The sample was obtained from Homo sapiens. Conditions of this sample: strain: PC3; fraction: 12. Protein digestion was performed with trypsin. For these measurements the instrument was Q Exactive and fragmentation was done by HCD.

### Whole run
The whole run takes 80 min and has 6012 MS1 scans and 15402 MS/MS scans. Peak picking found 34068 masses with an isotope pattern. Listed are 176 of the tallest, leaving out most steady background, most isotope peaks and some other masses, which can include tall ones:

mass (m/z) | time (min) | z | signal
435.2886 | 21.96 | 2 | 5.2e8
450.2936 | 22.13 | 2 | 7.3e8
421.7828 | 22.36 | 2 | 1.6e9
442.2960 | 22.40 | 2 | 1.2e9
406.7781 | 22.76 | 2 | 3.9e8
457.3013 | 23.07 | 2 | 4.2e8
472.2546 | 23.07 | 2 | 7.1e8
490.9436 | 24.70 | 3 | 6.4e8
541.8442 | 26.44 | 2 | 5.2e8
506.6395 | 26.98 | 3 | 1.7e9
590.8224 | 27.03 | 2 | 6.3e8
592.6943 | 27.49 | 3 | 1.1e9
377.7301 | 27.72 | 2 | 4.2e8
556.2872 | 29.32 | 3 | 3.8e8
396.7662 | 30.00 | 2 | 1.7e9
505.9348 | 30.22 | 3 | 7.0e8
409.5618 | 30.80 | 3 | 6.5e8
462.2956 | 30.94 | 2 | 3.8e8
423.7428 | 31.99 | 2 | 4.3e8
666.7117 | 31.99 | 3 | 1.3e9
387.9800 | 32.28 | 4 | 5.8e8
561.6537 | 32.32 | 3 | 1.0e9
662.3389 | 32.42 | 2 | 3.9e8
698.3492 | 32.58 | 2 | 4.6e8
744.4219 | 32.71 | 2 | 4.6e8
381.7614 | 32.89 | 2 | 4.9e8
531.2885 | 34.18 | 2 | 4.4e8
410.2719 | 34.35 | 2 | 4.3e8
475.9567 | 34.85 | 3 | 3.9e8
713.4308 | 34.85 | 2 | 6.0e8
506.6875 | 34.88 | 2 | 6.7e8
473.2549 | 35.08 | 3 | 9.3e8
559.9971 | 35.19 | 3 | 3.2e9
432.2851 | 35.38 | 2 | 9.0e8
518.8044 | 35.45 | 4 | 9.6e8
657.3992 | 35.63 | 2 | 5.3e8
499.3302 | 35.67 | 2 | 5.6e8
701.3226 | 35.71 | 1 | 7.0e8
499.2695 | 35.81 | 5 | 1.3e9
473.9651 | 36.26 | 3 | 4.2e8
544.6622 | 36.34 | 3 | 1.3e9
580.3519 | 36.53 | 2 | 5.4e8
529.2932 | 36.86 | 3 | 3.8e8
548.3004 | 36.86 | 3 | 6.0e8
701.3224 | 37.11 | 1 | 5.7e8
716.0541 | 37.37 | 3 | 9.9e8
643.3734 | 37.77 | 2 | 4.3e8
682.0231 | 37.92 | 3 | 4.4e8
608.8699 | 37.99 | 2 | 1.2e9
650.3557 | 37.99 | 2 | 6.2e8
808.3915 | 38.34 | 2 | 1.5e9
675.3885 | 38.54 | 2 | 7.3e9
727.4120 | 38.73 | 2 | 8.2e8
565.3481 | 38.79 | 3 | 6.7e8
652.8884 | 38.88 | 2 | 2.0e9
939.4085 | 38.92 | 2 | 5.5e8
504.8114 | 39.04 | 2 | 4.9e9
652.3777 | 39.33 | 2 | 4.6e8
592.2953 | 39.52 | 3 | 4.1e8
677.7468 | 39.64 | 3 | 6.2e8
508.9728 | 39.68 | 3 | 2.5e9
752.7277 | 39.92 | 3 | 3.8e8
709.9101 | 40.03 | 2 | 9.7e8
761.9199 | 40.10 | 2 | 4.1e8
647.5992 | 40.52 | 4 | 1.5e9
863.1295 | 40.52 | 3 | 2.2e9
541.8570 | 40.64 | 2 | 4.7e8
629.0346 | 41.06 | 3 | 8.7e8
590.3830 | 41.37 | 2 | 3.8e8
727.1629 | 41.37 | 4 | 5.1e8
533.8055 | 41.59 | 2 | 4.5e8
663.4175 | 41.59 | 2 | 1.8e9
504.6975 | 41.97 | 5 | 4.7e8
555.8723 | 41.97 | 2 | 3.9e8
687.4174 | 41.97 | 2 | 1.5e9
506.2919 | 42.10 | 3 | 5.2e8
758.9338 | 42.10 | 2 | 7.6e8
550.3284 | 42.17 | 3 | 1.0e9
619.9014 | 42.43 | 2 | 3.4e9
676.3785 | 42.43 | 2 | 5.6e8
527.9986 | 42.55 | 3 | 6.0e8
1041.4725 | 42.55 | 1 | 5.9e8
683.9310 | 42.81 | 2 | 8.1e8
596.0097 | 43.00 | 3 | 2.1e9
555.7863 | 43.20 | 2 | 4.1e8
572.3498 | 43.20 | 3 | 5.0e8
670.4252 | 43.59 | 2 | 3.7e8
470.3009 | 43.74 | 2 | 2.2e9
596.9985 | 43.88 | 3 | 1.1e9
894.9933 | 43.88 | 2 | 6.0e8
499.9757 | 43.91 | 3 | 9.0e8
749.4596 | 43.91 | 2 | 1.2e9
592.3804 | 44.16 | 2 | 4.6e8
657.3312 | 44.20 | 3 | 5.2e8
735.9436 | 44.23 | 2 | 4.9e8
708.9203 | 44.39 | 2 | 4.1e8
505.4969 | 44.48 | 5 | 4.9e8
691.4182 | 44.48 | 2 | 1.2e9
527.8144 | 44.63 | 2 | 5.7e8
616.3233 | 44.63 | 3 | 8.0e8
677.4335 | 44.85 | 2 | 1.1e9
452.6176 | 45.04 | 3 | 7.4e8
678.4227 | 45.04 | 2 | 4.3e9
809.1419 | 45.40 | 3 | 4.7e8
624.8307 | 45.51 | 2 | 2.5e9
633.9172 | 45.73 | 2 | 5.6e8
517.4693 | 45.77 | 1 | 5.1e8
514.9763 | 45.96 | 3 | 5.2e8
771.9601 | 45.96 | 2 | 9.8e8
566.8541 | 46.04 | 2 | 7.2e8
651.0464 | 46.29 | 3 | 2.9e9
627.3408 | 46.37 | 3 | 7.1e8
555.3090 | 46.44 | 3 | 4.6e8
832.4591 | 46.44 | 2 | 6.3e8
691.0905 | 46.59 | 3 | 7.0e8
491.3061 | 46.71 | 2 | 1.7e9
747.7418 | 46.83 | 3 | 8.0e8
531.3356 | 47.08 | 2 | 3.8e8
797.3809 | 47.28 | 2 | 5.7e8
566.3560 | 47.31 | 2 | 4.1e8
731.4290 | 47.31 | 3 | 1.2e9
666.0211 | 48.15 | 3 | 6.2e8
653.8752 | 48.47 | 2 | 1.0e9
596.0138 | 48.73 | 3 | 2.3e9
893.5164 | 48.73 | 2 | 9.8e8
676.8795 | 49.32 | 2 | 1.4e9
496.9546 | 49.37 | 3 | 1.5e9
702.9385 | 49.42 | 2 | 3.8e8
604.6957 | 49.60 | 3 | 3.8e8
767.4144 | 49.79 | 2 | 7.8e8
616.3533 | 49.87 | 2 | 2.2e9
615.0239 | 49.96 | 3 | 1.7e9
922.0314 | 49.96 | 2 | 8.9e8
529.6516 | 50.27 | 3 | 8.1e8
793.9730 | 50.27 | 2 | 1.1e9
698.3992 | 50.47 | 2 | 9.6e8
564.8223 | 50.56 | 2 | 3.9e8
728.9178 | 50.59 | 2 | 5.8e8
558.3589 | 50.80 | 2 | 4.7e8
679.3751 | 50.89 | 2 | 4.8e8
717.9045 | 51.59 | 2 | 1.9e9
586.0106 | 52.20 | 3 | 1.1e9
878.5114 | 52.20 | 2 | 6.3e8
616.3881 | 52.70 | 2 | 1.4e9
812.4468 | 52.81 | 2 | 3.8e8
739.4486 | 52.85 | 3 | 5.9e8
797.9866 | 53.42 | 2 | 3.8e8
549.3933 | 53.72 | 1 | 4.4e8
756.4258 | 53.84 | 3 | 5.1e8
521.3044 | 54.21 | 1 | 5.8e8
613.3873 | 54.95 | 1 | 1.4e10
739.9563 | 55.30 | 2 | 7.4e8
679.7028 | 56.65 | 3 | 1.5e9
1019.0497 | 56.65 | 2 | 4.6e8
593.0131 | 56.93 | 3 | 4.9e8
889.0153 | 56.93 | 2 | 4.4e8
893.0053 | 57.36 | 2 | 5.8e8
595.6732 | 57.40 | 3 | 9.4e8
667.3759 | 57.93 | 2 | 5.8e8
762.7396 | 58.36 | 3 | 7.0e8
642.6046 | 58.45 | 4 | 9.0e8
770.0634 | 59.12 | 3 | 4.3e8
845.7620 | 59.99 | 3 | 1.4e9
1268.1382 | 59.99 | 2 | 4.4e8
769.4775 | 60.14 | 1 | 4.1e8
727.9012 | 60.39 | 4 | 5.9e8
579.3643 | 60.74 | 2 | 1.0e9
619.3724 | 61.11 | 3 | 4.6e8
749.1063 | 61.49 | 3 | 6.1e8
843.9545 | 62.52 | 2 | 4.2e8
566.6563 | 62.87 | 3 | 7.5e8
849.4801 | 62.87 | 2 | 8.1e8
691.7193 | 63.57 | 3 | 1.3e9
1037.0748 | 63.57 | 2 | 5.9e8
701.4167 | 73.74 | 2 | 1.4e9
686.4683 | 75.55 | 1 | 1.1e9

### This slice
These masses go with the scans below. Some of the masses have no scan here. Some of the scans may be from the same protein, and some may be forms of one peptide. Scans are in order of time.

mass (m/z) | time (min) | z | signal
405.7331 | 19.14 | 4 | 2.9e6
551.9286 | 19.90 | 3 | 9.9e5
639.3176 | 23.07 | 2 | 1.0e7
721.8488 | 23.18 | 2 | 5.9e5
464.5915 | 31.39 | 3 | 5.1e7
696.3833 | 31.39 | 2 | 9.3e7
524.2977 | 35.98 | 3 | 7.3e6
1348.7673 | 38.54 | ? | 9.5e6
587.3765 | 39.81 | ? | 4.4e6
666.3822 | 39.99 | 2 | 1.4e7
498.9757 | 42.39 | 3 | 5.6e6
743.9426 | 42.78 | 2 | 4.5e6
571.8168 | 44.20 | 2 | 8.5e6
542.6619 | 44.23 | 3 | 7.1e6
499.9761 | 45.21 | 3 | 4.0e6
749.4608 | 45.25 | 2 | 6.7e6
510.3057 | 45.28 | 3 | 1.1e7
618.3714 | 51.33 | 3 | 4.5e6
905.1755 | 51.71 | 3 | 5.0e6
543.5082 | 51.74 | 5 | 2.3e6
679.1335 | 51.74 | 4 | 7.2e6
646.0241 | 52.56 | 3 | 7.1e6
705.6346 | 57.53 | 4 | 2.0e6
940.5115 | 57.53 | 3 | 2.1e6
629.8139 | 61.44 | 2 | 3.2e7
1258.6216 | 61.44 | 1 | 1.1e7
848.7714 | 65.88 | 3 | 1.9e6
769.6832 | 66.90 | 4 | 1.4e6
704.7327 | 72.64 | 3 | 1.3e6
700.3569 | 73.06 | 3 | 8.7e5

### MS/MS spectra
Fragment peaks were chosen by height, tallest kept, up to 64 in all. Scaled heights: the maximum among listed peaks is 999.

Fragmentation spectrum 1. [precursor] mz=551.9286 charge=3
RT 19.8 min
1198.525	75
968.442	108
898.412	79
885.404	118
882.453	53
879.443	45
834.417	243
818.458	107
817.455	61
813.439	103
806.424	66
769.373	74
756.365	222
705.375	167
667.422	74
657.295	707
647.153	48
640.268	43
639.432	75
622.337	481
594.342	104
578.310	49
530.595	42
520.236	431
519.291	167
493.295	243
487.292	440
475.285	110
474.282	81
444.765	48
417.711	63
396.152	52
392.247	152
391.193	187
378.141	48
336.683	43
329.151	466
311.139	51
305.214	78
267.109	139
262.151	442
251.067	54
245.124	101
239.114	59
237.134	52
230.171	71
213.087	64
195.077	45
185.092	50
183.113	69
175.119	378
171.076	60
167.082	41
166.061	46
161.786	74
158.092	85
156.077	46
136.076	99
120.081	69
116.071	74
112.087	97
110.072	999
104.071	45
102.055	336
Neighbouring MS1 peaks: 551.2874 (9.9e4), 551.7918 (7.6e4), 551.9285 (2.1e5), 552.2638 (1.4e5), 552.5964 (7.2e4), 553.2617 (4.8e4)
Interpreted peaks: [(175.12, "y1 +R"), (262.15, "y2 +S"), (391.19, "y3 +E"), (520.24, "y4 +E"), (657.30, "y5 +H"), (329.15, "y5^2"), (756.37, "y6 +V"), (885.40, "y7 +E"), (392.25, "b1 +(tmtpro)-S"), (493.30, "b2 +T"), (622.34, "b3 +E"), (769.37, "b4 +M(ox)"), (898.41, "b5 +E"), (158.09, "y1-17"), (245.12, "y2-17"), (640.27, "y5-17"), (968.44, "y8-64"), (475.29, "b2-18"), (705.38, "b4-64"), (834.42, "b5-64"), (594.34, "a3"), (530.60, "precursor-64^3"), (237.13, "int VH"), (239.11, "int HE-28"), (267.11, "int HE"), (378.14, "int HEE-18"), (396.15, "int HEE"), (102.06, "immonium E"), (110.07, "immonium H"), (112.09, "immonium R-17"), (305.21, "cleaved tag")]
Assignment: (tmtpro)-STEM(ox)EVHEESR - 0.99
From: Phosphatase and actin regulator 2 (PHACTR2, O75167)

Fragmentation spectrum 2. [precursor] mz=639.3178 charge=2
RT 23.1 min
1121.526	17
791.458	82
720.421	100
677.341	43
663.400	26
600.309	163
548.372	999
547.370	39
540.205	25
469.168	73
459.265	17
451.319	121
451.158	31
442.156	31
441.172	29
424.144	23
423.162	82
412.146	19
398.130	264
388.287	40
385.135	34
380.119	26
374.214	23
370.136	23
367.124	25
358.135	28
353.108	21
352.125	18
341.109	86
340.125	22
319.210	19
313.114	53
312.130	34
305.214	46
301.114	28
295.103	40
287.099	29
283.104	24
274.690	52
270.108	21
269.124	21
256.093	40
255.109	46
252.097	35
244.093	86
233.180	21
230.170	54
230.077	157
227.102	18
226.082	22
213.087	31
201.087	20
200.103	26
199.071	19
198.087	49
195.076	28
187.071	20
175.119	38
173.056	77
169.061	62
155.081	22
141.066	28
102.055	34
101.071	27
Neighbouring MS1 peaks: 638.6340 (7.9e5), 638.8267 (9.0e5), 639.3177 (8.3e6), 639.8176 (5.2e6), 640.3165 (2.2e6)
Interpreted peaks: [(451.32, "y1 +K(tmtpro)"), (548.37, "y2 +P"), (663.40, "y3 +D"), (720.42, "y4 +G"), (791.46, "y5 +A"), (187.07, "b2 +EG"), (244.09, "b3 +G"), (169.06, "b2-18"), (226.08, "b3-18"), (341.11, "b4-18"), (398.13, "b5-18"), (469.17, "b6-18"), (540.21, "b7-18"), (102.06, "a1"), (173.06, "int GD"), (200.10, "int GAA"), (213.09, "int DP"), (230.08, "int GGD"), (270.11, "int GDP"), (287.10, "int GGDG"), (301.11, "int GDGA"), (305.21, "cleaved tag")]
Assignment: EGGDGAAGDPK(tmtpro) - 0.99
From: 28 kDa heat- and acid-stable phosphoprotein (PDAP1, Q13442)

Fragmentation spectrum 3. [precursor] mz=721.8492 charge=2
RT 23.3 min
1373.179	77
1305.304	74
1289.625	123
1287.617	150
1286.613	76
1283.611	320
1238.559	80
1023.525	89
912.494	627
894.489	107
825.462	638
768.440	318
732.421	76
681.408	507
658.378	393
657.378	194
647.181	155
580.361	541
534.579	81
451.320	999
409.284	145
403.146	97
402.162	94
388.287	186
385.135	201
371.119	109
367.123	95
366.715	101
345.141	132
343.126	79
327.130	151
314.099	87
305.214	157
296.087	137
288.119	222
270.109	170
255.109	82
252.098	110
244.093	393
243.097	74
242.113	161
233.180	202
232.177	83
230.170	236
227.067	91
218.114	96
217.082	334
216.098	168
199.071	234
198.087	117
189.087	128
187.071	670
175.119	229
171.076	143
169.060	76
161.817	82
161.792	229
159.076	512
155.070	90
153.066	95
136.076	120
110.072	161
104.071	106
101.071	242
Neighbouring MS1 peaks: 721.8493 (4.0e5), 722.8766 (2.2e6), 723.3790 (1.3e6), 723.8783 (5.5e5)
Interpreted peaks: [(451.32, "y1 +K(tmtpro)"), (580.36, "y2 +E"), (681.41, "y3 +T"), (768.44, "y4 +S"), (825.46, "y5 +G"), (912.49, "y6 +S"), (187.07, "b2 +DA"), (288.12, "b3 +T"), (403.15, "b4 +D"), (894.49, "y6-18"), (1023.53, "y7-17"), (169.06, "b2-18"), (270.11, "b3-18"), (385.14, "b4-18"), (159.08, "a2"), (171.08, "int ST-18"), (189.09, "int ST"), (198.09, "int QS-18"), (199.07, "int TD-18"), (216.10, "int QS"), (217.08, "int TD"), (244.09, "int DQ"), (327.13, "int TDQ-18"), (345.14, "int TDQ"), (101.07, "immonium Q"), (305.21, "cleaved tag")]
Assignment: DATDQSGSTEK(tmtpro) - 0.99
From: Glutamate-rich protein 5 (ERICH5, Q6P6B1)

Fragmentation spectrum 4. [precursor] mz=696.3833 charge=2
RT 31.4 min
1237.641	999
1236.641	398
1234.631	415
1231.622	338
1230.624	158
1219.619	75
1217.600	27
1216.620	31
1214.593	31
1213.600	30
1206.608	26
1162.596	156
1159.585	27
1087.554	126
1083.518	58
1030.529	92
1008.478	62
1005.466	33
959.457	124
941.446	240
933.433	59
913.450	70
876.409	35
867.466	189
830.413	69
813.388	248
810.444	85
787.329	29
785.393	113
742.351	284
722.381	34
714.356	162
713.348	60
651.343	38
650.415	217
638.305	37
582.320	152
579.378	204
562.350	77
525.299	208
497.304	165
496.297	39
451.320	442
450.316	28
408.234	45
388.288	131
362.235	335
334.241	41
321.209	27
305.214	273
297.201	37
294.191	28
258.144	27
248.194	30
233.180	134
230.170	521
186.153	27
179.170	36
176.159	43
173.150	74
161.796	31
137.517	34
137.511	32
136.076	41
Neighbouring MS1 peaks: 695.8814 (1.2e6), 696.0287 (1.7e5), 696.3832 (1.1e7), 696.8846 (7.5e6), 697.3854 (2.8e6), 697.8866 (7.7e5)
Interpreted peaks: [(451.32, "y1 +K(tmtpro)"), (579.38, "y2 +Q"), (650.42, "y3 +A"), (810.44, "y4 +C(cam)"), (867.47, "y5 +G"), (1030.53, "y6 +Y"), (362.24, "b1 +(tmtpro)-G"), (525.30, "b2 +Y"), (582.32, "b3 +G"), (742.35, "b4 +C(cam)"), (813.39, "b5 +A"), (941.45, "b6 +Q"), (562.35, "y2-17"), (334.24, "a1"), (497.30, "a2"), (714.36, "a4"), (785.39, "a5"), (913.45, "a6"), (136.08, "immonium Y"), (305.21, "cleaved tag")]
Assignment: (tmtpro)-GYGC(cam)AQK(tmtpro) - 0.99
From: Trypsin (P00761, Sus scrofa) (or a close relative), a common contaminant

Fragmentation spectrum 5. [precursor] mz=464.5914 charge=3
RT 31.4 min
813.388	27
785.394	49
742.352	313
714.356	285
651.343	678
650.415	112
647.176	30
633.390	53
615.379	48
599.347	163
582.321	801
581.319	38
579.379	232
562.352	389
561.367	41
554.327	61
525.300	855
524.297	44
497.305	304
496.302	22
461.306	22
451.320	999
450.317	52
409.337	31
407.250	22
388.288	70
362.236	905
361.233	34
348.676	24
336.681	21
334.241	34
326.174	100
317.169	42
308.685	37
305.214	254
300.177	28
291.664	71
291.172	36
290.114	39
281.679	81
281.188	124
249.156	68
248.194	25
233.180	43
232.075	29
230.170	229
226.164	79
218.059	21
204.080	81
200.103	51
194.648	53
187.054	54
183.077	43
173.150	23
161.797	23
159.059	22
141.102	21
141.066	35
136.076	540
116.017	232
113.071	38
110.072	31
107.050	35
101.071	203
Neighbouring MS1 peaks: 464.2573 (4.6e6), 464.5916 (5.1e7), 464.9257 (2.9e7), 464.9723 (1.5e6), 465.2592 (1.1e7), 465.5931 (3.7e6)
Same neutral mass as scan 4, at another charge and at about the same time. Recurring here: scan 4's b1, b2, b3, b4, b5, y1, y2 and y3.
Interpreted peaks: [(451.32, "y1 +K(tmtpro)"), (226.16, "y1^2"), (579.38, "y2 +Q"), (650.42, "y3 +A"), (362.24, "b1 +(tmtpro)-G"), (525.30, "b2 +Y"), (582.32, "b3 +G"), (742.35, "b4 +C(cam)"), (813.39, "b5 +A"), (561.37, "y2-18"), (562.35, "y2-17"), (281.68, "y2-17^2"), (633.39, "y3-17"), (334.24, "a1"), (497.31, "a2"), (554.33, "a3"), (714.36, "a4"), (785.39, "a5"), (200.10, "int AQ"), (204.08, "int C(cam)A-28"), (218.06, "int GC(cam)"), (232.08, "int C(cam)A"), (101.07, "immonium Q"), (136.08, "immonium Y"), (305.21, "cleaved tag")]
Assignment: (tmtpro)-GYGC(cam)AQK(tmtpro) - 0.99
From: Trypsin (P00761, Sus scrofa) (or a close relative), a common contaminant

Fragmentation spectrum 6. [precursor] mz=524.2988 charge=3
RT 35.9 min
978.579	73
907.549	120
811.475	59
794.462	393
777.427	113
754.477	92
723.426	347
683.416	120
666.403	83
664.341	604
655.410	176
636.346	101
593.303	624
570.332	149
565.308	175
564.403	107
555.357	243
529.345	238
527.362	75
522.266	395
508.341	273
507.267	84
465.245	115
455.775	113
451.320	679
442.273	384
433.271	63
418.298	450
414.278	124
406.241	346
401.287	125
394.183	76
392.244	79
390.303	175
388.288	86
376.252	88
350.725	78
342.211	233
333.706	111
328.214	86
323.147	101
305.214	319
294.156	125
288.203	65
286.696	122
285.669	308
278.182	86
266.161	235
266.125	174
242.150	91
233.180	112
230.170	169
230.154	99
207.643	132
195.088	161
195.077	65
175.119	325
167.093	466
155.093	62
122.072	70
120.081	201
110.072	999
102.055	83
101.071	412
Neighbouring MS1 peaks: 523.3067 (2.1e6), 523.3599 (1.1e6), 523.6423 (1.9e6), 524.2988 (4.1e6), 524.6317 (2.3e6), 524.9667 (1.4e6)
Interpreted peaks: [(175.12, "y1 +R"), (288.20, "y2 +I"), (401.29, "y3 +L"), (529.35, "y4 +Q"), (666.40, "y5 +H"), (333.71, "y5^2"), (723.43, "y6 +G"), (794.46, "y7 +A"), (907.55, "y8 +L"), (978.58, "y9 +A"), (465.25, "b1 +(tmtpro)-C(cam)"), (522.27, "b2 +G"), (593.30, "b3 +A"), (664.34, "b4 +A"), (777.43, "b5 +L"), (565.31, "a3"), (636.35, "a4"), (242.15, "int LAG"), (266.13, "int AGH"), (323.15, "int GHQ"), (394.18, "int AGHQ"), (101.07, "immonium Q"), (110.07, "immonium H"), (305.21, "cleaved tag")]
Assignment: (tmtpro)-C(cam)GAALAGHQLIR - 0.99
From: DNA-dependent protein kinase catalytic subunit (PRKDC, P78527)

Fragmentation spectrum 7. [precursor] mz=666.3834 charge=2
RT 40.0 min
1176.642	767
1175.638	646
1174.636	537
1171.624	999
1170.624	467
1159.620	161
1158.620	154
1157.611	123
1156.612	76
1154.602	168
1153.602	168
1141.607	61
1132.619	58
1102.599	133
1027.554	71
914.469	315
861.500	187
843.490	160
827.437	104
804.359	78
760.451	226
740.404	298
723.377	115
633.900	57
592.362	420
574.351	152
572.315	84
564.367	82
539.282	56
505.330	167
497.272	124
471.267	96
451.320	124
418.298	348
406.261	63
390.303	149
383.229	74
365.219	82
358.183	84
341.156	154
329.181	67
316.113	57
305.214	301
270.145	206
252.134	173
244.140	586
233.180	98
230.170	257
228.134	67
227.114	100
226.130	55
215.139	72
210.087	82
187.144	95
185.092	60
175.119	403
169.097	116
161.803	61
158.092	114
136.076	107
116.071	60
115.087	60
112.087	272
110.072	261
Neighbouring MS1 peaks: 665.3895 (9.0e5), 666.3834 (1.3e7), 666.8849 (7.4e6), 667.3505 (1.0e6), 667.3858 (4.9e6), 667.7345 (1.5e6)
Interpreted peaks: [(175.12, "y1 +R"), (244.14, "y2 +S(-h2o)"), (358.18, "y3 +N"), (471.27, "y4 +L"), (572.32, "y5 +T"), (740.40, "y7 +PA"), (827.44, "y8 +S"), (914.47, "y9 +S"), (418.30, "b1 +(tmtpro)-L"), (505.33, "b2 +S"), (592.36, "b3 +S"), (760.45, "b5 +PA"), (861.50, "b6 +T"), (158.09, "y1-17"), (226.13, "y2-18"), (227.11, "y2-17"), (341.16, "y3-17"), (723.38, "y7-17"), (574.35, "b3-18"), (843.49, "b6-18"), (390.30, "a1"), (564.37, "a3"), (252.13, "int PAT-18"), (270.15, "int PAT"), (329.18, "int TLN"), (383.23, "int PATL"), (497.27, "int PATLN"), (112.09, "immonium R-17"), (305.21, "cleaved tag")]
Assignment: (tmtpro)-LSSPATLNS(-h2o)R - 0.90
From: Trypsin (P00761, Sus scrofa), a common contaminant

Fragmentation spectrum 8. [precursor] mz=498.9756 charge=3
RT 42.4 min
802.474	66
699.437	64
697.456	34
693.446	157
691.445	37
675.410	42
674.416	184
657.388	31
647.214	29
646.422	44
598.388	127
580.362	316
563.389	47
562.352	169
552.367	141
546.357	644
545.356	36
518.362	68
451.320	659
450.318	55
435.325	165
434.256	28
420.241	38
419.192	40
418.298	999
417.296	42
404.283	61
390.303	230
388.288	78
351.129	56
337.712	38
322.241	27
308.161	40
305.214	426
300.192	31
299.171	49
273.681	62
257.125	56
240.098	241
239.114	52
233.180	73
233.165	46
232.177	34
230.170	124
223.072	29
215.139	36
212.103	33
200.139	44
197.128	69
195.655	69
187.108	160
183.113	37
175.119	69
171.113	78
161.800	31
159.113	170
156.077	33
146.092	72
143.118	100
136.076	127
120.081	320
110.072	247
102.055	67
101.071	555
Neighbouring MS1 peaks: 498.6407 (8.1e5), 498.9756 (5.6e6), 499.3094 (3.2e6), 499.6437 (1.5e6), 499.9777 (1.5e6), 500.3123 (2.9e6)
Interpreted peaks: [(451.32, "y1 +K(tmtpro)"), (580.36, "y2 +E"), (693.45, "y3 +L"), (418.30, "b1 +(tmtpro)-L"), (546.36, "b2 +Q"), (674.42, "b3 +Q"), (802.47, "b4 +Q"), (562.35, "y2-18"), (657.39, "b3-17"), (390.30, "a1"), (518.36, "a2"), (646.42, "a3"), (257.13, "int QQ"), (101.07, "immonium Q"), (102.06, "immonium E"), (305.21, "cleaved tag")]
Assignment: (tmtpro)-LQQQLEK(tmtpro) - 0.50 / (tmtpro)-IQQQLEK(tmtpro) - 0.50
From: tRNA (guanine-N(7)-)-methyltransferase non-catalytic subunit WDR4 (WDR4, P57081) (or a close relative)

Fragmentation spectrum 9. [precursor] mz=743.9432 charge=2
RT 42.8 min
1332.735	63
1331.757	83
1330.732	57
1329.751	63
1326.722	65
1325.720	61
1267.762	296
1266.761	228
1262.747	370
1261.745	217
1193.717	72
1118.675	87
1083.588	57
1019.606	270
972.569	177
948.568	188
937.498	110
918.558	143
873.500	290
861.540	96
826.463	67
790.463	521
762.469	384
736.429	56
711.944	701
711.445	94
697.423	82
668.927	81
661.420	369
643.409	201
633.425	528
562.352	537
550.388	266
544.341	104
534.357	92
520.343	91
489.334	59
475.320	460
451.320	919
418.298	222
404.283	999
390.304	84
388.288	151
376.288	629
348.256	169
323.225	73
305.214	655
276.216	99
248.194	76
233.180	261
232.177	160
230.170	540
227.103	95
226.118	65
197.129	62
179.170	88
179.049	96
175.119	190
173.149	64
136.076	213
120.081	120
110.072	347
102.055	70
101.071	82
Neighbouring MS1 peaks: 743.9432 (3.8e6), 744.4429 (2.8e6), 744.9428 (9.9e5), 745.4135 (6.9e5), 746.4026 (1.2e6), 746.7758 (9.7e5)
Interpreted peaks: [(451.32, "y1 +K(tmtpro)"), (550.39, "y2 +V"), (697.42, "y3 +M(ox)"), (826.46, "y4 +E"), (404.28, "b1 +(tmtpro)-V"), (475.32, "b2 +A"), (562.35, "b3 +S"), (661.42, "b4 +V"), (790.46, "b5 +E"), (937.50, "b6 +M(ox)"), (861.54, "y5-64"), (948.57, "y6-64"), (1019.61, "y7-64"), (544.34, "b3-18"), (643.41, "b4-18"), (873.50, "b6-64"), (972.57, "b7-64"), (376.29, "a1"), (534.36, "a3"), (633.43, "a4"), (762.47, "a5"), (711.94, "precursor-64^2"), (102.06, "immonium E"), (305.21, "cleaved tag")]
Assignment: (tmtpro)-VASVEM(ox)VK(tmtpro) - 0.99
From: Asparagine synthetase [glutamine-hydrolyzing] (ASNS, P08243)

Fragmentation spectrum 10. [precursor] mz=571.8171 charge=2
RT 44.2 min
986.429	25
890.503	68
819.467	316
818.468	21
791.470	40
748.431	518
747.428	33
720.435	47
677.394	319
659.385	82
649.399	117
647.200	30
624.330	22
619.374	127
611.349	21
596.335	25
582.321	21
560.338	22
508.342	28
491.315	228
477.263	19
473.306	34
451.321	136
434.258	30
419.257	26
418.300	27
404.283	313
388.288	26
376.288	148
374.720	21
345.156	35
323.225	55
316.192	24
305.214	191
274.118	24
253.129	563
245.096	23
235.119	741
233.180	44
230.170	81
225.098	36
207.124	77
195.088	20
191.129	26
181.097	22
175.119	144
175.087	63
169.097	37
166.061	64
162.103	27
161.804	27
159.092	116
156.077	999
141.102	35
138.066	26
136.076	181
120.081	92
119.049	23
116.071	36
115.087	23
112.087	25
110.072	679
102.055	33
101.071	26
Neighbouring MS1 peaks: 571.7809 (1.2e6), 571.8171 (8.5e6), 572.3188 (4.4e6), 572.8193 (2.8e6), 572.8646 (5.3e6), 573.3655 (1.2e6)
Interpreted peaks: [(156.08, "y1 +H"), (253.13, "y2 +P"), (404.28, "b1 +(tmtpro)-V"), (491.32, "b2 +S"), (677.39, "b3 +W"), (748.43, "b4 +A"), (819.47, "b5 +A"), (890.50, "b6 +A"), (138.07, "y1-18"), (235.12, "y2-18"), (473.31, "b2-18"), (659.39, "b3-18"), (376.29, "a1"), (649.40, "a3"), (720.44, "a4"), (791.47, "a5"), (141.10, "int AP-28"), (169.10, "int AP"), (274.12, "int SW"), (345.16, "int SWA"), (110.07, "immonium H"), (159.09, "immonium W"), (305.21, "cleaved tag")]
Assignment: (tmtpro)-VSWAAAPH - 0.99
From: tRNA (guanine-N(7)-)-methyltransferase non-catalytic subunit WDR4 (WDR4, P57081)

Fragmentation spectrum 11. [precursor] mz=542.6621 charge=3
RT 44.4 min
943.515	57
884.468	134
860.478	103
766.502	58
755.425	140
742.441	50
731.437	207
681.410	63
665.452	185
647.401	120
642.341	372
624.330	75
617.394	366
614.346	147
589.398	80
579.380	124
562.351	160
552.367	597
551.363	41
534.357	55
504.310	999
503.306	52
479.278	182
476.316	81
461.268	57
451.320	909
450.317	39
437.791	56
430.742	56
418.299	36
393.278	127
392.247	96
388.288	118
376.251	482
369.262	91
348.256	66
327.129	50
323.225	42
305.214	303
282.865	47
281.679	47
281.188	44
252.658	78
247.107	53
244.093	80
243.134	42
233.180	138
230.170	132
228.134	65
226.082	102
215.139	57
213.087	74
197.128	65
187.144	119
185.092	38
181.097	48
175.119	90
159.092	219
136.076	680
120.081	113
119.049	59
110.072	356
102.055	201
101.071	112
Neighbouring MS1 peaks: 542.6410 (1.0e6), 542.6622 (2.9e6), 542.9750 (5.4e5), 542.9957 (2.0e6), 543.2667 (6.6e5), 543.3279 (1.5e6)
Interpreted peaks: [(451.32, "y1 +K(tmtpro)"), (552.37, "y2 +T"), (665.45, "y3 +L"), (766.50, "y4 +T"), (376.25, "b1 +(tmtpro)-A"), (504.31, "b2 +Q"), (617.39, "b3 +L"), (731.44, "b4 +N"), (860.48, "b5 +E"), (534.36, "y2-18"), (943.52, "b6-18"), (348.26, "a1"), (476.32, "a2"), (589.40, "a3"), (187.14, "int TL-28"), (197.13, "int TL-18"), (215.14, "int TL"), (226.08, "int NE-18"), (228.13, "int LN"), (244.09, "int NE"), (101.07, "immonium Q"), (102.06, "immonium E"), (305.21, "cleaved tag")]
Assignment: (tmtpro)-AQLNETLTK(tmtpro) - 0.99
From: Kinectin (KTN1, Q86UP2)

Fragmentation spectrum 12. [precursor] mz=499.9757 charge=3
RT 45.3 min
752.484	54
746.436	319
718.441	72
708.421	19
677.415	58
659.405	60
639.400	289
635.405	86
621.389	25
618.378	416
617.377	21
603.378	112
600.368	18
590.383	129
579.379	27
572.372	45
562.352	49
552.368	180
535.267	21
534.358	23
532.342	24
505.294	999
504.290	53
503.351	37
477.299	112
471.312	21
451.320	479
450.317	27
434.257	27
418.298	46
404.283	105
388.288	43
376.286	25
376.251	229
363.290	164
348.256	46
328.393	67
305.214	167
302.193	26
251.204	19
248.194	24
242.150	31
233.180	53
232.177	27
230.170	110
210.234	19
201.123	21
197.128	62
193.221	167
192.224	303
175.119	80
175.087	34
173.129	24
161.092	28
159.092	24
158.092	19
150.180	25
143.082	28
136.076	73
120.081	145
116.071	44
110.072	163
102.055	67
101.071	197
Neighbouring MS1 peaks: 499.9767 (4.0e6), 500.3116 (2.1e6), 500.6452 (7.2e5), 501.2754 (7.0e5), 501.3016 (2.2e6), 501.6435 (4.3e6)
Interpreted peaks: [(451.32, "y1 +K(tmtpro)"), (552.37, "y2 +T"), (639.40, "y3 +S"), (752.48, "y4 +I"), (376.25, "b1 +(tmtpro)-A"), (505.29, "b2 +E"), (618.38, "b3 +L"), (746.44, "b4 +Q"), (534.36, "y2-18"), (621.39, "y3-18"), (600.37, "b3-18"), (348.26, "a1"), (477.30, "a2"), (590.38, "a3"), (718.44, "a4"), (173.13, "int IS-28"), (201.12, "int IS"), (242.15, "int LQ"), (101.07, "immonium Q"), (102.06, "immonium E"), (305.21, "cleaved tag")]
Assignment: (tmtpro)-AELQISTK(tmtpro) - 0.99
From: Palmdelphin (PALMD, Q9NP74)

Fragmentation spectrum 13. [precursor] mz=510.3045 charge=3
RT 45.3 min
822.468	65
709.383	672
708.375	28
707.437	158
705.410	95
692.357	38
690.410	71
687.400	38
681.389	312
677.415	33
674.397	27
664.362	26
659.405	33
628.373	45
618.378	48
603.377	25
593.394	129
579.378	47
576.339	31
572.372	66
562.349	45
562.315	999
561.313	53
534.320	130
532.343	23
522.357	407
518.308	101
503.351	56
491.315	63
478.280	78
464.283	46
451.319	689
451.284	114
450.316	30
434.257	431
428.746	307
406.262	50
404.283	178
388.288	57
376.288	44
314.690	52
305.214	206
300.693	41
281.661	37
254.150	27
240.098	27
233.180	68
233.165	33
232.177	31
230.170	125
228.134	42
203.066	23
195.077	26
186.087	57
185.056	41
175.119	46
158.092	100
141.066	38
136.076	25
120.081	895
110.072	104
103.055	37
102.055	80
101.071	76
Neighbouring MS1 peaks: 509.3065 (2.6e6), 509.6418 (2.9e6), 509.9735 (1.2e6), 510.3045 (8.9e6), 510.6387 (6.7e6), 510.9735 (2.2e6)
Interpreted peaks: [(451.32, "y1 +K(tmtpro)"), (522.36, "y2 +A"), (593.39, "y3 +A"), (707.44, "y4 +N"), (434.26, "b1 +(tmtpro)-E"), (562.32, "b2 +Q"), (709.38, "b3 +F"), (822.47, "b4 +I"), (690.41, "y4-17"), (692.36, "b3-17"), (406.26, "a1"), (534.32, "a2"), (681.39, "a3"), (158.09, "int NA-28"), (186.09, "int NA"), (228.13, "int IN"), (101.07, "immonium Q"), (102.06, "immonium E"), (120.08, "immonium F"), (305.21, "cleaved tag")]
Assignment: (tmtpro)-EQFINAAK(tmtpro) - 0.80 / (tmtpro)-EQFLQQK(tmtpro) - 0.20
From: Trypsin (P00761, Sus scrofa) (or a close relative), a common contaminant, if the peptide is right

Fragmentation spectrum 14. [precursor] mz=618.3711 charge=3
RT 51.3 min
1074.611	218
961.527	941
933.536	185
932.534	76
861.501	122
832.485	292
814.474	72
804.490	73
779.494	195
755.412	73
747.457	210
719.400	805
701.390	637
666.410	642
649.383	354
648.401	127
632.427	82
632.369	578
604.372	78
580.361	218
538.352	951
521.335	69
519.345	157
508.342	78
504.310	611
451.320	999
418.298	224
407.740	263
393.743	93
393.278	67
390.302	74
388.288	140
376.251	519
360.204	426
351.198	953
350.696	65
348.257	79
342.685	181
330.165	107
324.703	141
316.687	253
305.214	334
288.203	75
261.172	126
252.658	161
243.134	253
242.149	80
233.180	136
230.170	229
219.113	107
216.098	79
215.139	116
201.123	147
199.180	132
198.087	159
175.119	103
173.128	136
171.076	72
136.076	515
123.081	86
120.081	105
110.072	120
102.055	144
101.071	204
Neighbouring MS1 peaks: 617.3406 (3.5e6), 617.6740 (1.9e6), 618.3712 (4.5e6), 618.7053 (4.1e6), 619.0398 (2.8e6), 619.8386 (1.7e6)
Interpreted peaks: [(451.32, "y1 +K(tmtpro)"), (538.35, "y2 +S"), (666.41, "y3 +Q"), (779.49, "y4 +I"), (376.25, "b1 +(tmtpro)-A"), (504.31, "b2 +Q"), (632.37, "b3 +Q"), (719.40, "b4 +S"), (832.49, "b5 +L"), (961.53, "b6 +E"), (1074.61, "b7 +L"), (648.40, "y3-18"), (649.38, "y3-17"), (324.70, "y3-18^2"), (701.39, "b4-18"), (814.47, "b5-18"), (348.26, "a1"), (604.37, "a3"), (804.49, "a5"), (933.54, "a6"), (173.13, "int SL-28"), (198.09, "int QS-18"), (201.12, "int SL"), (215.14, "int LE-28"), (216.10, "int QS"), (242.15, "int IQ"), (243.13, "int LE"), (330.17, "int SLE"), (101.07, "immonium Q"), (102.06, "immonium E"), (305.21, "cleaved tag")]
Assignment: (tmtpro)-AQQSLELIQSK(tmtpro) - 0.99
From: Kinectin (KTN1, Q86UP2)

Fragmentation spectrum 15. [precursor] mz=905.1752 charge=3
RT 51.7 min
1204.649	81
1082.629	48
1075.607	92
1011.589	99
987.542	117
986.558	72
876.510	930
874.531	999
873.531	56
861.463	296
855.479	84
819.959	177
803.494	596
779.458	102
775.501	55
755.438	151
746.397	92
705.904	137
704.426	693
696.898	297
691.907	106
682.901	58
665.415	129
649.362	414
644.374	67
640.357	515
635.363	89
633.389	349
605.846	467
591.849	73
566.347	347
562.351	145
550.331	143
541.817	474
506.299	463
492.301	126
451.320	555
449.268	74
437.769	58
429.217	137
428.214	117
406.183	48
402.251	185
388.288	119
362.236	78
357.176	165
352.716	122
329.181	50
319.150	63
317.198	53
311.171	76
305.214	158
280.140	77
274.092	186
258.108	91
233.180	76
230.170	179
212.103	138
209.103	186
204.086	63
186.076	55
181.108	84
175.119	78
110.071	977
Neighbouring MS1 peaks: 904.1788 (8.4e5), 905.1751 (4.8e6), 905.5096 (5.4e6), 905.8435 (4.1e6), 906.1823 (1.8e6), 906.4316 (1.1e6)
Interpreted peaks: [(451.32, "y1 +K(tmtpro)"), (566.35, "y2 +D"), (665.42, "y3 +V"), (779.46, "y4 +N"), (876.51, "y5 +P"), (1075.61, "y7 +AQ"), (1204.65, "y8 +E"), (362.24, "b1 +(tmtpro)-G"), (449.27, "b2 +S"), (562.35, "b3 +L"), (633.39, "b4 +A"), (704.43, "b5 +A"), (803.49, "b6 +V"), (874.53, "b7 +A"), (1011.59, "b8 +H"), (506.30, "b8^2"), (1082.63, "b9 +A"), (541.82, "b9^2"), (605.85, "b10^2 +Q"), (649.36, "b11^2 +S"), (705.90, "b12^2 +L"), (755.44, "b13^2 +V"), (819.96, "b14^2 +E"), (855.48, "b15^2 +A"), (986.56, "y6-18"), (987.54, "y6-17"), (640.36, "b11-18^2"), (696.90, "b12-18^2"), (775.50, "a6"), (181.11, "int AH-28"), (209.10, "int AH"), (212.10, "int PN"), (280.14, "int AHA"), (311.17, "int PNV"), (329.18, "int QSL"), (428.21, "int VEAQ"), (110.07, "immonium H"), (305.21, "cleaved tag")]
Assignment: (tmtpro)-GSLAAVAHAQSLVEAQPNVDK(tmtpro) - 0.99
From: 2-oxoglutarate dehydrogenase complex component E1 (OGDH, Q02218)

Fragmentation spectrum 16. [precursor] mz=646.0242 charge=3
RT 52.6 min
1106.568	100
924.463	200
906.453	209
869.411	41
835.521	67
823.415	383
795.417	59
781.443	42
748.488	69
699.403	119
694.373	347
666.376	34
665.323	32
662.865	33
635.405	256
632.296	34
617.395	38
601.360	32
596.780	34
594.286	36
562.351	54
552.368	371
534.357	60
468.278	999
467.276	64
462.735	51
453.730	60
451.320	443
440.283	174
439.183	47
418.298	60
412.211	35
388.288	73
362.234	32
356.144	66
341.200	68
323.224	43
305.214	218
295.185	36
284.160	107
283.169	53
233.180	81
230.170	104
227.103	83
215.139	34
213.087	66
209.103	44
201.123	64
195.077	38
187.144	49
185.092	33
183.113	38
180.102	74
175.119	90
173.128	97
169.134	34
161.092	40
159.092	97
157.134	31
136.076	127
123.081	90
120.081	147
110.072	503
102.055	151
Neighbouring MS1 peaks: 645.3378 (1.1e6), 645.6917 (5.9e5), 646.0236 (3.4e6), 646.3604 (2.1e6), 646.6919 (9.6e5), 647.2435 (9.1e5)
Interpreted peaks: [(451.32, "y1 +K(tmtpro)"), (552.37, "y2 +T"), (699.40, "y3 +M(ox)"), (468.28, "b1 +(tmtpro)-Y"), (694.37, "b3 +PE"), (823.42, "b4 +E"), (924.46, "b5 +T"), (534.36, "y2-18"), (635.41, "y3-64"), (341.20, "y3-18^2"), (748.49, "y4-64"), (835.52, "y5-64"), (906.45, "b5-18"), (1106.57, "b7-18"), (440.28, "a1"), (666.38, "a3"), (795.42, "a4"), (173.13, "int LS-28"), (183.11, "int LS-18"), (187.14, "int TL-28"), (201.12, "int LS"), (215.14, "int TL"), (227.10, "int PE"), (356.14, "int PEE"), (102.06, "immonium E"), (136.08, "immonium Y"), (305.21, "cleaved tag")]
Assignment: (tmtpro)-YPEETLSLM(ox)TK(tmtpro) - 0.99
From: DNA-dependent protein kinase catalytic subunit (PRKDC, P78527)

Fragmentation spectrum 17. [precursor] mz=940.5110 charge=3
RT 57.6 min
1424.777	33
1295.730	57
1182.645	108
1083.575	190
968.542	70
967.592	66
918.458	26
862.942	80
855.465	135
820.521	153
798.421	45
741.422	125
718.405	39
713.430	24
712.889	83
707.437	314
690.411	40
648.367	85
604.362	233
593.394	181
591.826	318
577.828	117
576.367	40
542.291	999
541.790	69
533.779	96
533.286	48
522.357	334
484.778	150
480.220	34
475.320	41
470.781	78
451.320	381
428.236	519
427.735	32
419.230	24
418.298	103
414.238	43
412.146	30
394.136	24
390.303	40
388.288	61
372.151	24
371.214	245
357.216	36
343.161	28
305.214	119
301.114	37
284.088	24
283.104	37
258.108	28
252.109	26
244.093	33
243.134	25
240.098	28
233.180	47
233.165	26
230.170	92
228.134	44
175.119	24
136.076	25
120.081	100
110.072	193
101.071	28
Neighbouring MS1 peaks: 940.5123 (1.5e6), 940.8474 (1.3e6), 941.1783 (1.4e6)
Interpreted peaks: [(451.32, "y1 +K(tmtpro)"), (522.36, "y2 +A"), (593.39, "y3 +A"), (707.44, "y4 +N"), (820.52, "y5 +I"), (967.59, "y6 +F"), (418.30, "b1 +(tmtpro)-L"), (475.32, "b2 +G"), (604.36, "b3 +E"), (741.42, "b4 +H"), (371.21, "b4^2"), (855.47, "b5 +N"), (428.24, "b5^2"), (968.54, "b6 +I"), (484.78, "b6^2"), (1083.58, "b7 +D"), (542.29, "b7^2"), (1182.65, "b8 +V"), (591.83, "b8^2"), (1295.73, "b9 +L"), (648.37, "b9^2"), (1424.78, "b10 +E"), (712.89, "b10^2"), (798.42, "b12^2 +GN"), (862.94, "b13^2 +E"), (690.41, "y4-17"), (419.23, "b5-18^2"), (533.29, "b7-18^2"), (533.78, "b7-17^2"), (918.46, "b14-17^2"), (390.30, "a1"), (576.37, "a3"), (713.43, "a4"), (228.13, "int NI"), (240.10, "int EQ-18"), (243.13, "int LE"), (244.09, "int NE"), (252.11, "int HN"), (258.11, "int EQ"), (283.10, "int EGN-18"), (301.11, "int EGN"), (343.16, "int NID"), (372.15, "int NEQ"), (480.22, "int HNID"), (101.07, "immonium Q"), (110.07, "immonium H"), (120.08, "immonium F"), (305.21, "cleaved tag")]
Assignment: (tmtpro)-LGEHNIDVLEGNEQFINAAK(tmtpro) - 0.99
From: Trypsin (P00761, Sus scrofa), a common contaminant

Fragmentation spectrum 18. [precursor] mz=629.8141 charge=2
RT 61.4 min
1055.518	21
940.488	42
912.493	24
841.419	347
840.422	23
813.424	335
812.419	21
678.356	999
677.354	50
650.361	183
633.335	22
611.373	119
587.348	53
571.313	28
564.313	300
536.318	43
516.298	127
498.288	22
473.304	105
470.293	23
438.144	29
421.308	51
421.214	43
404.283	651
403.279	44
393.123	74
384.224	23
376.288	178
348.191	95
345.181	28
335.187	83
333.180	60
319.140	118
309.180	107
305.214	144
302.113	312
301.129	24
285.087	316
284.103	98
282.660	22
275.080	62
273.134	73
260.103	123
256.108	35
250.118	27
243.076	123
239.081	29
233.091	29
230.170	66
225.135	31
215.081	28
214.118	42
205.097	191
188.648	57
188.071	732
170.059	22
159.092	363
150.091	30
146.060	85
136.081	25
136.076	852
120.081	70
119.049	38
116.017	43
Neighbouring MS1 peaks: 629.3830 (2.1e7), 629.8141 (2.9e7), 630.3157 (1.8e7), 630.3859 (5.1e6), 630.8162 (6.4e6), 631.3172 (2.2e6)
Interpreted peaks: [(205.10, "y1 +W"), (319.14, "y2 +N"), (404.28, "b1 +(tmtpro)-V"), (564.31, "b2 +C(cam)"), (678.36, "b3 +N"), (841.42, "b4 +Y"), (940.49, "b5 +V"), (301.13, "y2-18"), (302.11, "y2-17"), (376.29, "a1"), (536.32, "a2"), (650.36, "a3"), (813.42, "a4"), (912.49, "a5"), (214.12, "int VN"), (275.08, "int C(cam)N"), (438.14, "int C(cam)NY"), (136.08, "immonium Y"), (159.09, "immonium W"), (305.21, "cleaved tag")]
Assignment: (tmtpro)-VC(cam)NYVNW - 0.99
From: Trypsin (P00761, Sus scrofa), a common contaminant

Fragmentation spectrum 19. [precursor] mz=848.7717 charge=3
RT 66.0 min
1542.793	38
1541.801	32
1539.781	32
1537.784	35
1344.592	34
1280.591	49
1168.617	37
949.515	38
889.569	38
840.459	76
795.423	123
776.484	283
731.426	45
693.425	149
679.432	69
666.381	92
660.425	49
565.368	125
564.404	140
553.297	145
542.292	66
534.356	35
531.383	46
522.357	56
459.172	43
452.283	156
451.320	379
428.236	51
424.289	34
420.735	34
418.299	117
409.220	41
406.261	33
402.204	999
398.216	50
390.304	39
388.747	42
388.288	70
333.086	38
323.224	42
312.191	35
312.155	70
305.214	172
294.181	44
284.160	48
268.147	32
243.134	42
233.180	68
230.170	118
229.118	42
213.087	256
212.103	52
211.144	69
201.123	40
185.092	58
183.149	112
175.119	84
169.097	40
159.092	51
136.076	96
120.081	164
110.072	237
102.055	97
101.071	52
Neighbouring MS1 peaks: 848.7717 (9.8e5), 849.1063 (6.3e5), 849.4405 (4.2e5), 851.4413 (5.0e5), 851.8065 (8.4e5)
Interpreted peaks: [(451.32, "y1 +K(tmtpro)"), (564.40, "y2 +L"), (679.43, "y3 +D"), (776.48, "y4 +P"), (388.75, "y4^2"), (889.57, "y5 +L"), (452.28, "b1 +(tmtpro)-F"), (565.37, "b2 +L"), (693.43, "b3 +Q"), (840.46, "b4 +M(ox)"), (1344.59, "b8"), (1280.59, "b8-64"), (424.29, "a1"), (312.16, "int PDV"), (101.07, "immonium Q"), (120.08, "immonium F"), (305.21, "cleaved tag")]
Assignment: (tmtpro)-FLQM(ox)C(cam)NDDPDVLPDLK(tmtpro) - 0.99
From: 2-oxoglutarate dehydrogenase complex component E1 (OGDH, Q02218)

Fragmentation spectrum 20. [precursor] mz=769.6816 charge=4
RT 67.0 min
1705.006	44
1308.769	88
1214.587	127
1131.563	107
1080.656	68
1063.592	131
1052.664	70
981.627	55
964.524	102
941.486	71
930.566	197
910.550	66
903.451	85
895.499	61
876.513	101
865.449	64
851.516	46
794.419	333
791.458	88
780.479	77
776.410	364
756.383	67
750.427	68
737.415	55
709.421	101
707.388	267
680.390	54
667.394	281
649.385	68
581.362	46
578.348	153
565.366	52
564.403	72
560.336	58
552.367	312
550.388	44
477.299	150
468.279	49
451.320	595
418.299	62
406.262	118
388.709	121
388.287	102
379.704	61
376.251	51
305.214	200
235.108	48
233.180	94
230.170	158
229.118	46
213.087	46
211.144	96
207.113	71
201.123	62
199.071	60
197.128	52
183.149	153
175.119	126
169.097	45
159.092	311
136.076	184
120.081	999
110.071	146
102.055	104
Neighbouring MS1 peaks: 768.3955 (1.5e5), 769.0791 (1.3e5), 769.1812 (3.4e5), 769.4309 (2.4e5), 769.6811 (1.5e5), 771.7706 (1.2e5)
Interpreted peaks: none made
Assignment: no reliable match

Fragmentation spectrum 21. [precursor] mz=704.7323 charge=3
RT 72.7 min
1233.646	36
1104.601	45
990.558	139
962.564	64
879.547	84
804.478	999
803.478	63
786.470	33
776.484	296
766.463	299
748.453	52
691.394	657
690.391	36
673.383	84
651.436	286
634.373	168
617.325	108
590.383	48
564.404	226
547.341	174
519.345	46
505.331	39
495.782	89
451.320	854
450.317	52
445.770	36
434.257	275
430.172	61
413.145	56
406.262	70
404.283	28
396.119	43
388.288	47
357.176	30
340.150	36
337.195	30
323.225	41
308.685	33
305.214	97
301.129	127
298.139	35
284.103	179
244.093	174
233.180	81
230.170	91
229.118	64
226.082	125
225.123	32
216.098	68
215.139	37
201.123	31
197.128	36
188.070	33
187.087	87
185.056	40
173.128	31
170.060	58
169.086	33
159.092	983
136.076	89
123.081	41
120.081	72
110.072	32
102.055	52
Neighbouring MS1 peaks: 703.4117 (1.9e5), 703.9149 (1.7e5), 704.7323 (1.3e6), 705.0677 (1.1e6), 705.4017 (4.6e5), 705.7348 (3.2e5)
Interpreted peaks: [(451.32, "y1 +K(tmtpro)"), (564.40, "y2 +L"), (651.44, "y3 +S"), (766.46, "y4 +D"), (879.55, "y5 +L"), (434.26, "b1 +(tmtpro)-E"), (547.34, "b2 +I"), (634.37, "b3 +S"), (691.39, "b4 +G"), (804.48, "b5 +L"), (990.56, "b6 +W"), (1104.60, "b7 +N"), (1233.65, "b8 +E"), (748.45, "y4-18"), (673.38, "b4-18"), (786.47, "b5-18"), (406.26, "a1"), (519.35, "a2"), (776.48, "a5"), (962.56, "a6"), (173.13, "int IS-28"), (201.12, "int IS"), (216.10, "int NE-28"), (226.08, "int NE-18"), (229.12, "int LD"), (244.09, "int NE"), (301.13, "int WN"), (357.18, "int NEL"), (430.17, "int WNE"), (102.06, "immonium E"), (159.09, "immonium W"), (305.21, "cleaved tag")]
Assignment: (tmtpro)-EISGLWNELDSLK(tmtpro) - 0.99
From: Kinectin (KTN1, Q86UP2)

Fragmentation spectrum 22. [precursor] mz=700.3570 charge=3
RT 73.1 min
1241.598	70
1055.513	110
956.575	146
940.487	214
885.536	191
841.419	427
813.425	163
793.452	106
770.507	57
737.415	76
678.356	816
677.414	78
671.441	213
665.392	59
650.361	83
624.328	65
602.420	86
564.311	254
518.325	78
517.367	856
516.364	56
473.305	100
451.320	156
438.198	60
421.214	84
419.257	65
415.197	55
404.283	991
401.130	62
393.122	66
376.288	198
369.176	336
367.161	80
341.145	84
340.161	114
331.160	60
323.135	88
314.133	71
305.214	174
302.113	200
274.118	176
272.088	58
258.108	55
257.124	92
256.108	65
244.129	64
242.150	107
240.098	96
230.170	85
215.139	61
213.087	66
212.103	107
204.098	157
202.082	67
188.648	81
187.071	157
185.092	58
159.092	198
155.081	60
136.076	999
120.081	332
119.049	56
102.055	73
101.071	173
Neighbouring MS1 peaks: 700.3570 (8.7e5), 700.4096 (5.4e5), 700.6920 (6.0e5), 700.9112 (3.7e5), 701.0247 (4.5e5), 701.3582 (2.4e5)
Relative to scan 18, the neutral mass is about 840.44 Da heavier. Shared peaks include that scan's b1, b2, b3, b4 and b5.
Interpreted peaks: [(204.10, "y2 +AN"), (404.28, "b1 +(tmtpro)-V"), (564.31, "b2 +C(cam)"), (678.36, "b3 +N"), (841.42, "b4 +Y"), (940.49, "b5 +V"), (1055.51, "b6 +N(deam)"), (1241.60, "b7 +W"), (187.07, "y2-17"), (257.12, "y3-18"), (258.11, "y3-17"), (376.29, "a1"), (650.36, "a3"), (813.43, "a4"), (215.14, "int TI"), (242.15, "int IQ"), (274.12, "int N(deam)W-28"), (302.11, "int N(deam)W"), (415.20, "int N(deam)WI"), (101.07, "immonium Q"), (136.08, "immonium Y"), (159.09, "immonium W"), (305.21, "cleaved tag")]
Assignment: (tmtpro)-VC(cam)NYVN(deam)WIQQTIAAN - 0.99
From: Trypsin (P00761, Sus scrofa), a common contaminant

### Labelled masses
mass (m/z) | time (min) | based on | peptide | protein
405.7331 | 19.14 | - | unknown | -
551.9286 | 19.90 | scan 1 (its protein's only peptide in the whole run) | (tmtpro)-STEM(ox)EVHEESR | PHACTR2 (rests on one peptide)
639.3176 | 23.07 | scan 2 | EGGDGAAGDPK(tmtpro) | PDAP1
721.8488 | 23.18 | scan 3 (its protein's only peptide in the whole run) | DATDQSGSTEK(tmtpro) | ERICH5 (rests on one peptide)
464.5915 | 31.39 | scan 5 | (tmtpro)-GYGC(cam)AQK(tmtpro) | Trypsin (P00761) of Sus scrofa (or a close relative), a contaminant
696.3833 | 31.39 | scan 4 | (tmtpro)-GYGC(cam)AQK(tmtpro) | Trypsin (P00761) of Sus scrofa (or a close relative), a contaminant
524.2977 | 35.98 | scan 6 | (tmtpro)-C(cam)GAALAGHQLIR | PRKDC
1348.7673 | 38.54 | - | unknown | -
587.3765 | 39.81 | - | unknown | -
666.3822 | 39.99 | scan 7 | (tmtpro)-LSSPATLNS(-h2o)R | Trypsin (P00761) of Sus scrofa, a contaminant
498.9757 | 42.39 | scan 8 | (tmtpro)-LQQQLEK(tmtpro) (I or L uncertain) | WDR4 (or a close relative)
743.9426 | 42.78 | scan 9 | (tmtpro)-VASVEM(ox)VK(tmtpro) | ASNS
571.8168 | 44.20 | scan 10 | (tmtpro)-VSWAAAPH | WDR4
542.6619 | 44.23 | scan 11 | (tmtpro)-AQLNETLTK(tmtpro) | KTN1
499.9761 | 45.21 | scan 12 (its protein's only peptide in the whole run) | (tmtpro)-AELQISTK(tmtpro) | PALMD (rests on one peptide)
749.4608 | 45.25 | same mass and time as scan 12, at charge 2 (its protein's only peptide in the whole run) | (tmtpro)-AELQISTK(tmtpro) | PALMD (rests on one peptide)
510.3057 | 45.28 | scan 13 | (tmtpro)-EQFINAAK(tmtpro) (uncertain) | Trypsin (P00761) of Sus scrofa (or a close relative), a contaminant, if the peptide is right
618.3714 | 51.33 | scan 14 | (tmtpro)-AQQSLELIQSK(tmtpro) | KTN1
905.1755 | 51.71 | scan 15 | (tmtpro)-GSLAAVAHAQSLVEAQPNVDK(tmtpro) | OGDH
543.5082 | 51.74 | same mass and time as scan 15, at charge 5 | (tmtpro)-GSLAAVAHAQSLVEAQPNVDK(tmtpro) | OGDH
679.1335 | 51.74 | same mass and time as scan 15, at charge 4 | (tmtpro)-GSLAAVAHAQSLVEAQPNVDK(tmtpro) | OGDH
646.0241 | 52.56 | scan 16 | (tmtpro)-YPEETLSLM(ox)TK(tmtpro) | PRKDC
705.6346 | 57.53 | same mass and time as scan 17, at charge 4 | (tmtpro)-LGEHNIDVLEGNEQFINAAK(tmtpro) | Trypsin (P00761) of Sus scrofa, a contaminant
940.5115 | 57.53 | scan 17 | (tmtpro)-LGEHNIDVLEGNEQFINAAK(tmtpro) | Trypsin (P00761) of Sus scrofa, a contaminant
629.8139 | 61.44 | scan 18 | (tmtpro)-VC(cam)NYVNW | Trypsin (P00761) of Sus scrofa, a contaminant
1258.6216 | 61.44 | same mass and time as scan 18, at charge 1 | (tmtpro)-VC(cam)NYVNW | Trypsin (P00761) of Sus scrofa, a contaminant
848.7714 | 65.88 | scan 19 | (tmtpro)-FLQM(ox)C(cam)NDDPDVLPDLK(tmtpro) | OGDH
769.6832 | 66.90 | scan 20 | unknown | -
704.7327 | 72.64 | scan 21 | (tmtpro)-EISGLWNELDSLK(tmtpro) | KTN1
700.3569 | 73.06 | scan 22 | (tmtpro)-VC(cam)NYVN(deam)WIQQTIAAN | Trypsin (P00761) of Sus scrofa, a contaminant

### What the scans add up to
- Scans 4, 5, 7, 17, 18 and 22: 5 peptides of Trypsin (P00761, Sus scrofa), a common contaminant. These scans cover residues 58-77, 98-107, 202-208 and 217-231 of its 231 residues. 1 of the peptides could also come from a close relative. Scan 13 may belong here too.
- Scans 6 and 16: 2 peptides of DNA-dependent protein kinase catalytic subunit (PRKDC, P78527). These scans cover residues 25-36 and 3475-3485 of its 4128 residues.
- Scans 8 and 10: 2 peptides of tRNA (guanine-N(7)-)-methyltransferase non-catalytic subunit WDR4 (WDR4, P57081). These scans cover residues 171-178 and 379-385 of its 412 residues. 1 of the peptides could also come from a close relative.
- Scans 11, 14 and 21: 3 peptides of Kinectin (KTN1, Q86UP2). These scans cover residues 1007-1019, 1260-1268 and 1286-1296 of its 1357 residues.
- Scans 15 and 19: 2 peptides of 2-oxoglutarate dehydrogenase complex component E1 (OGDH, Q02218). These scans cover residues 102-122 and 798-813 of its 1023 residues.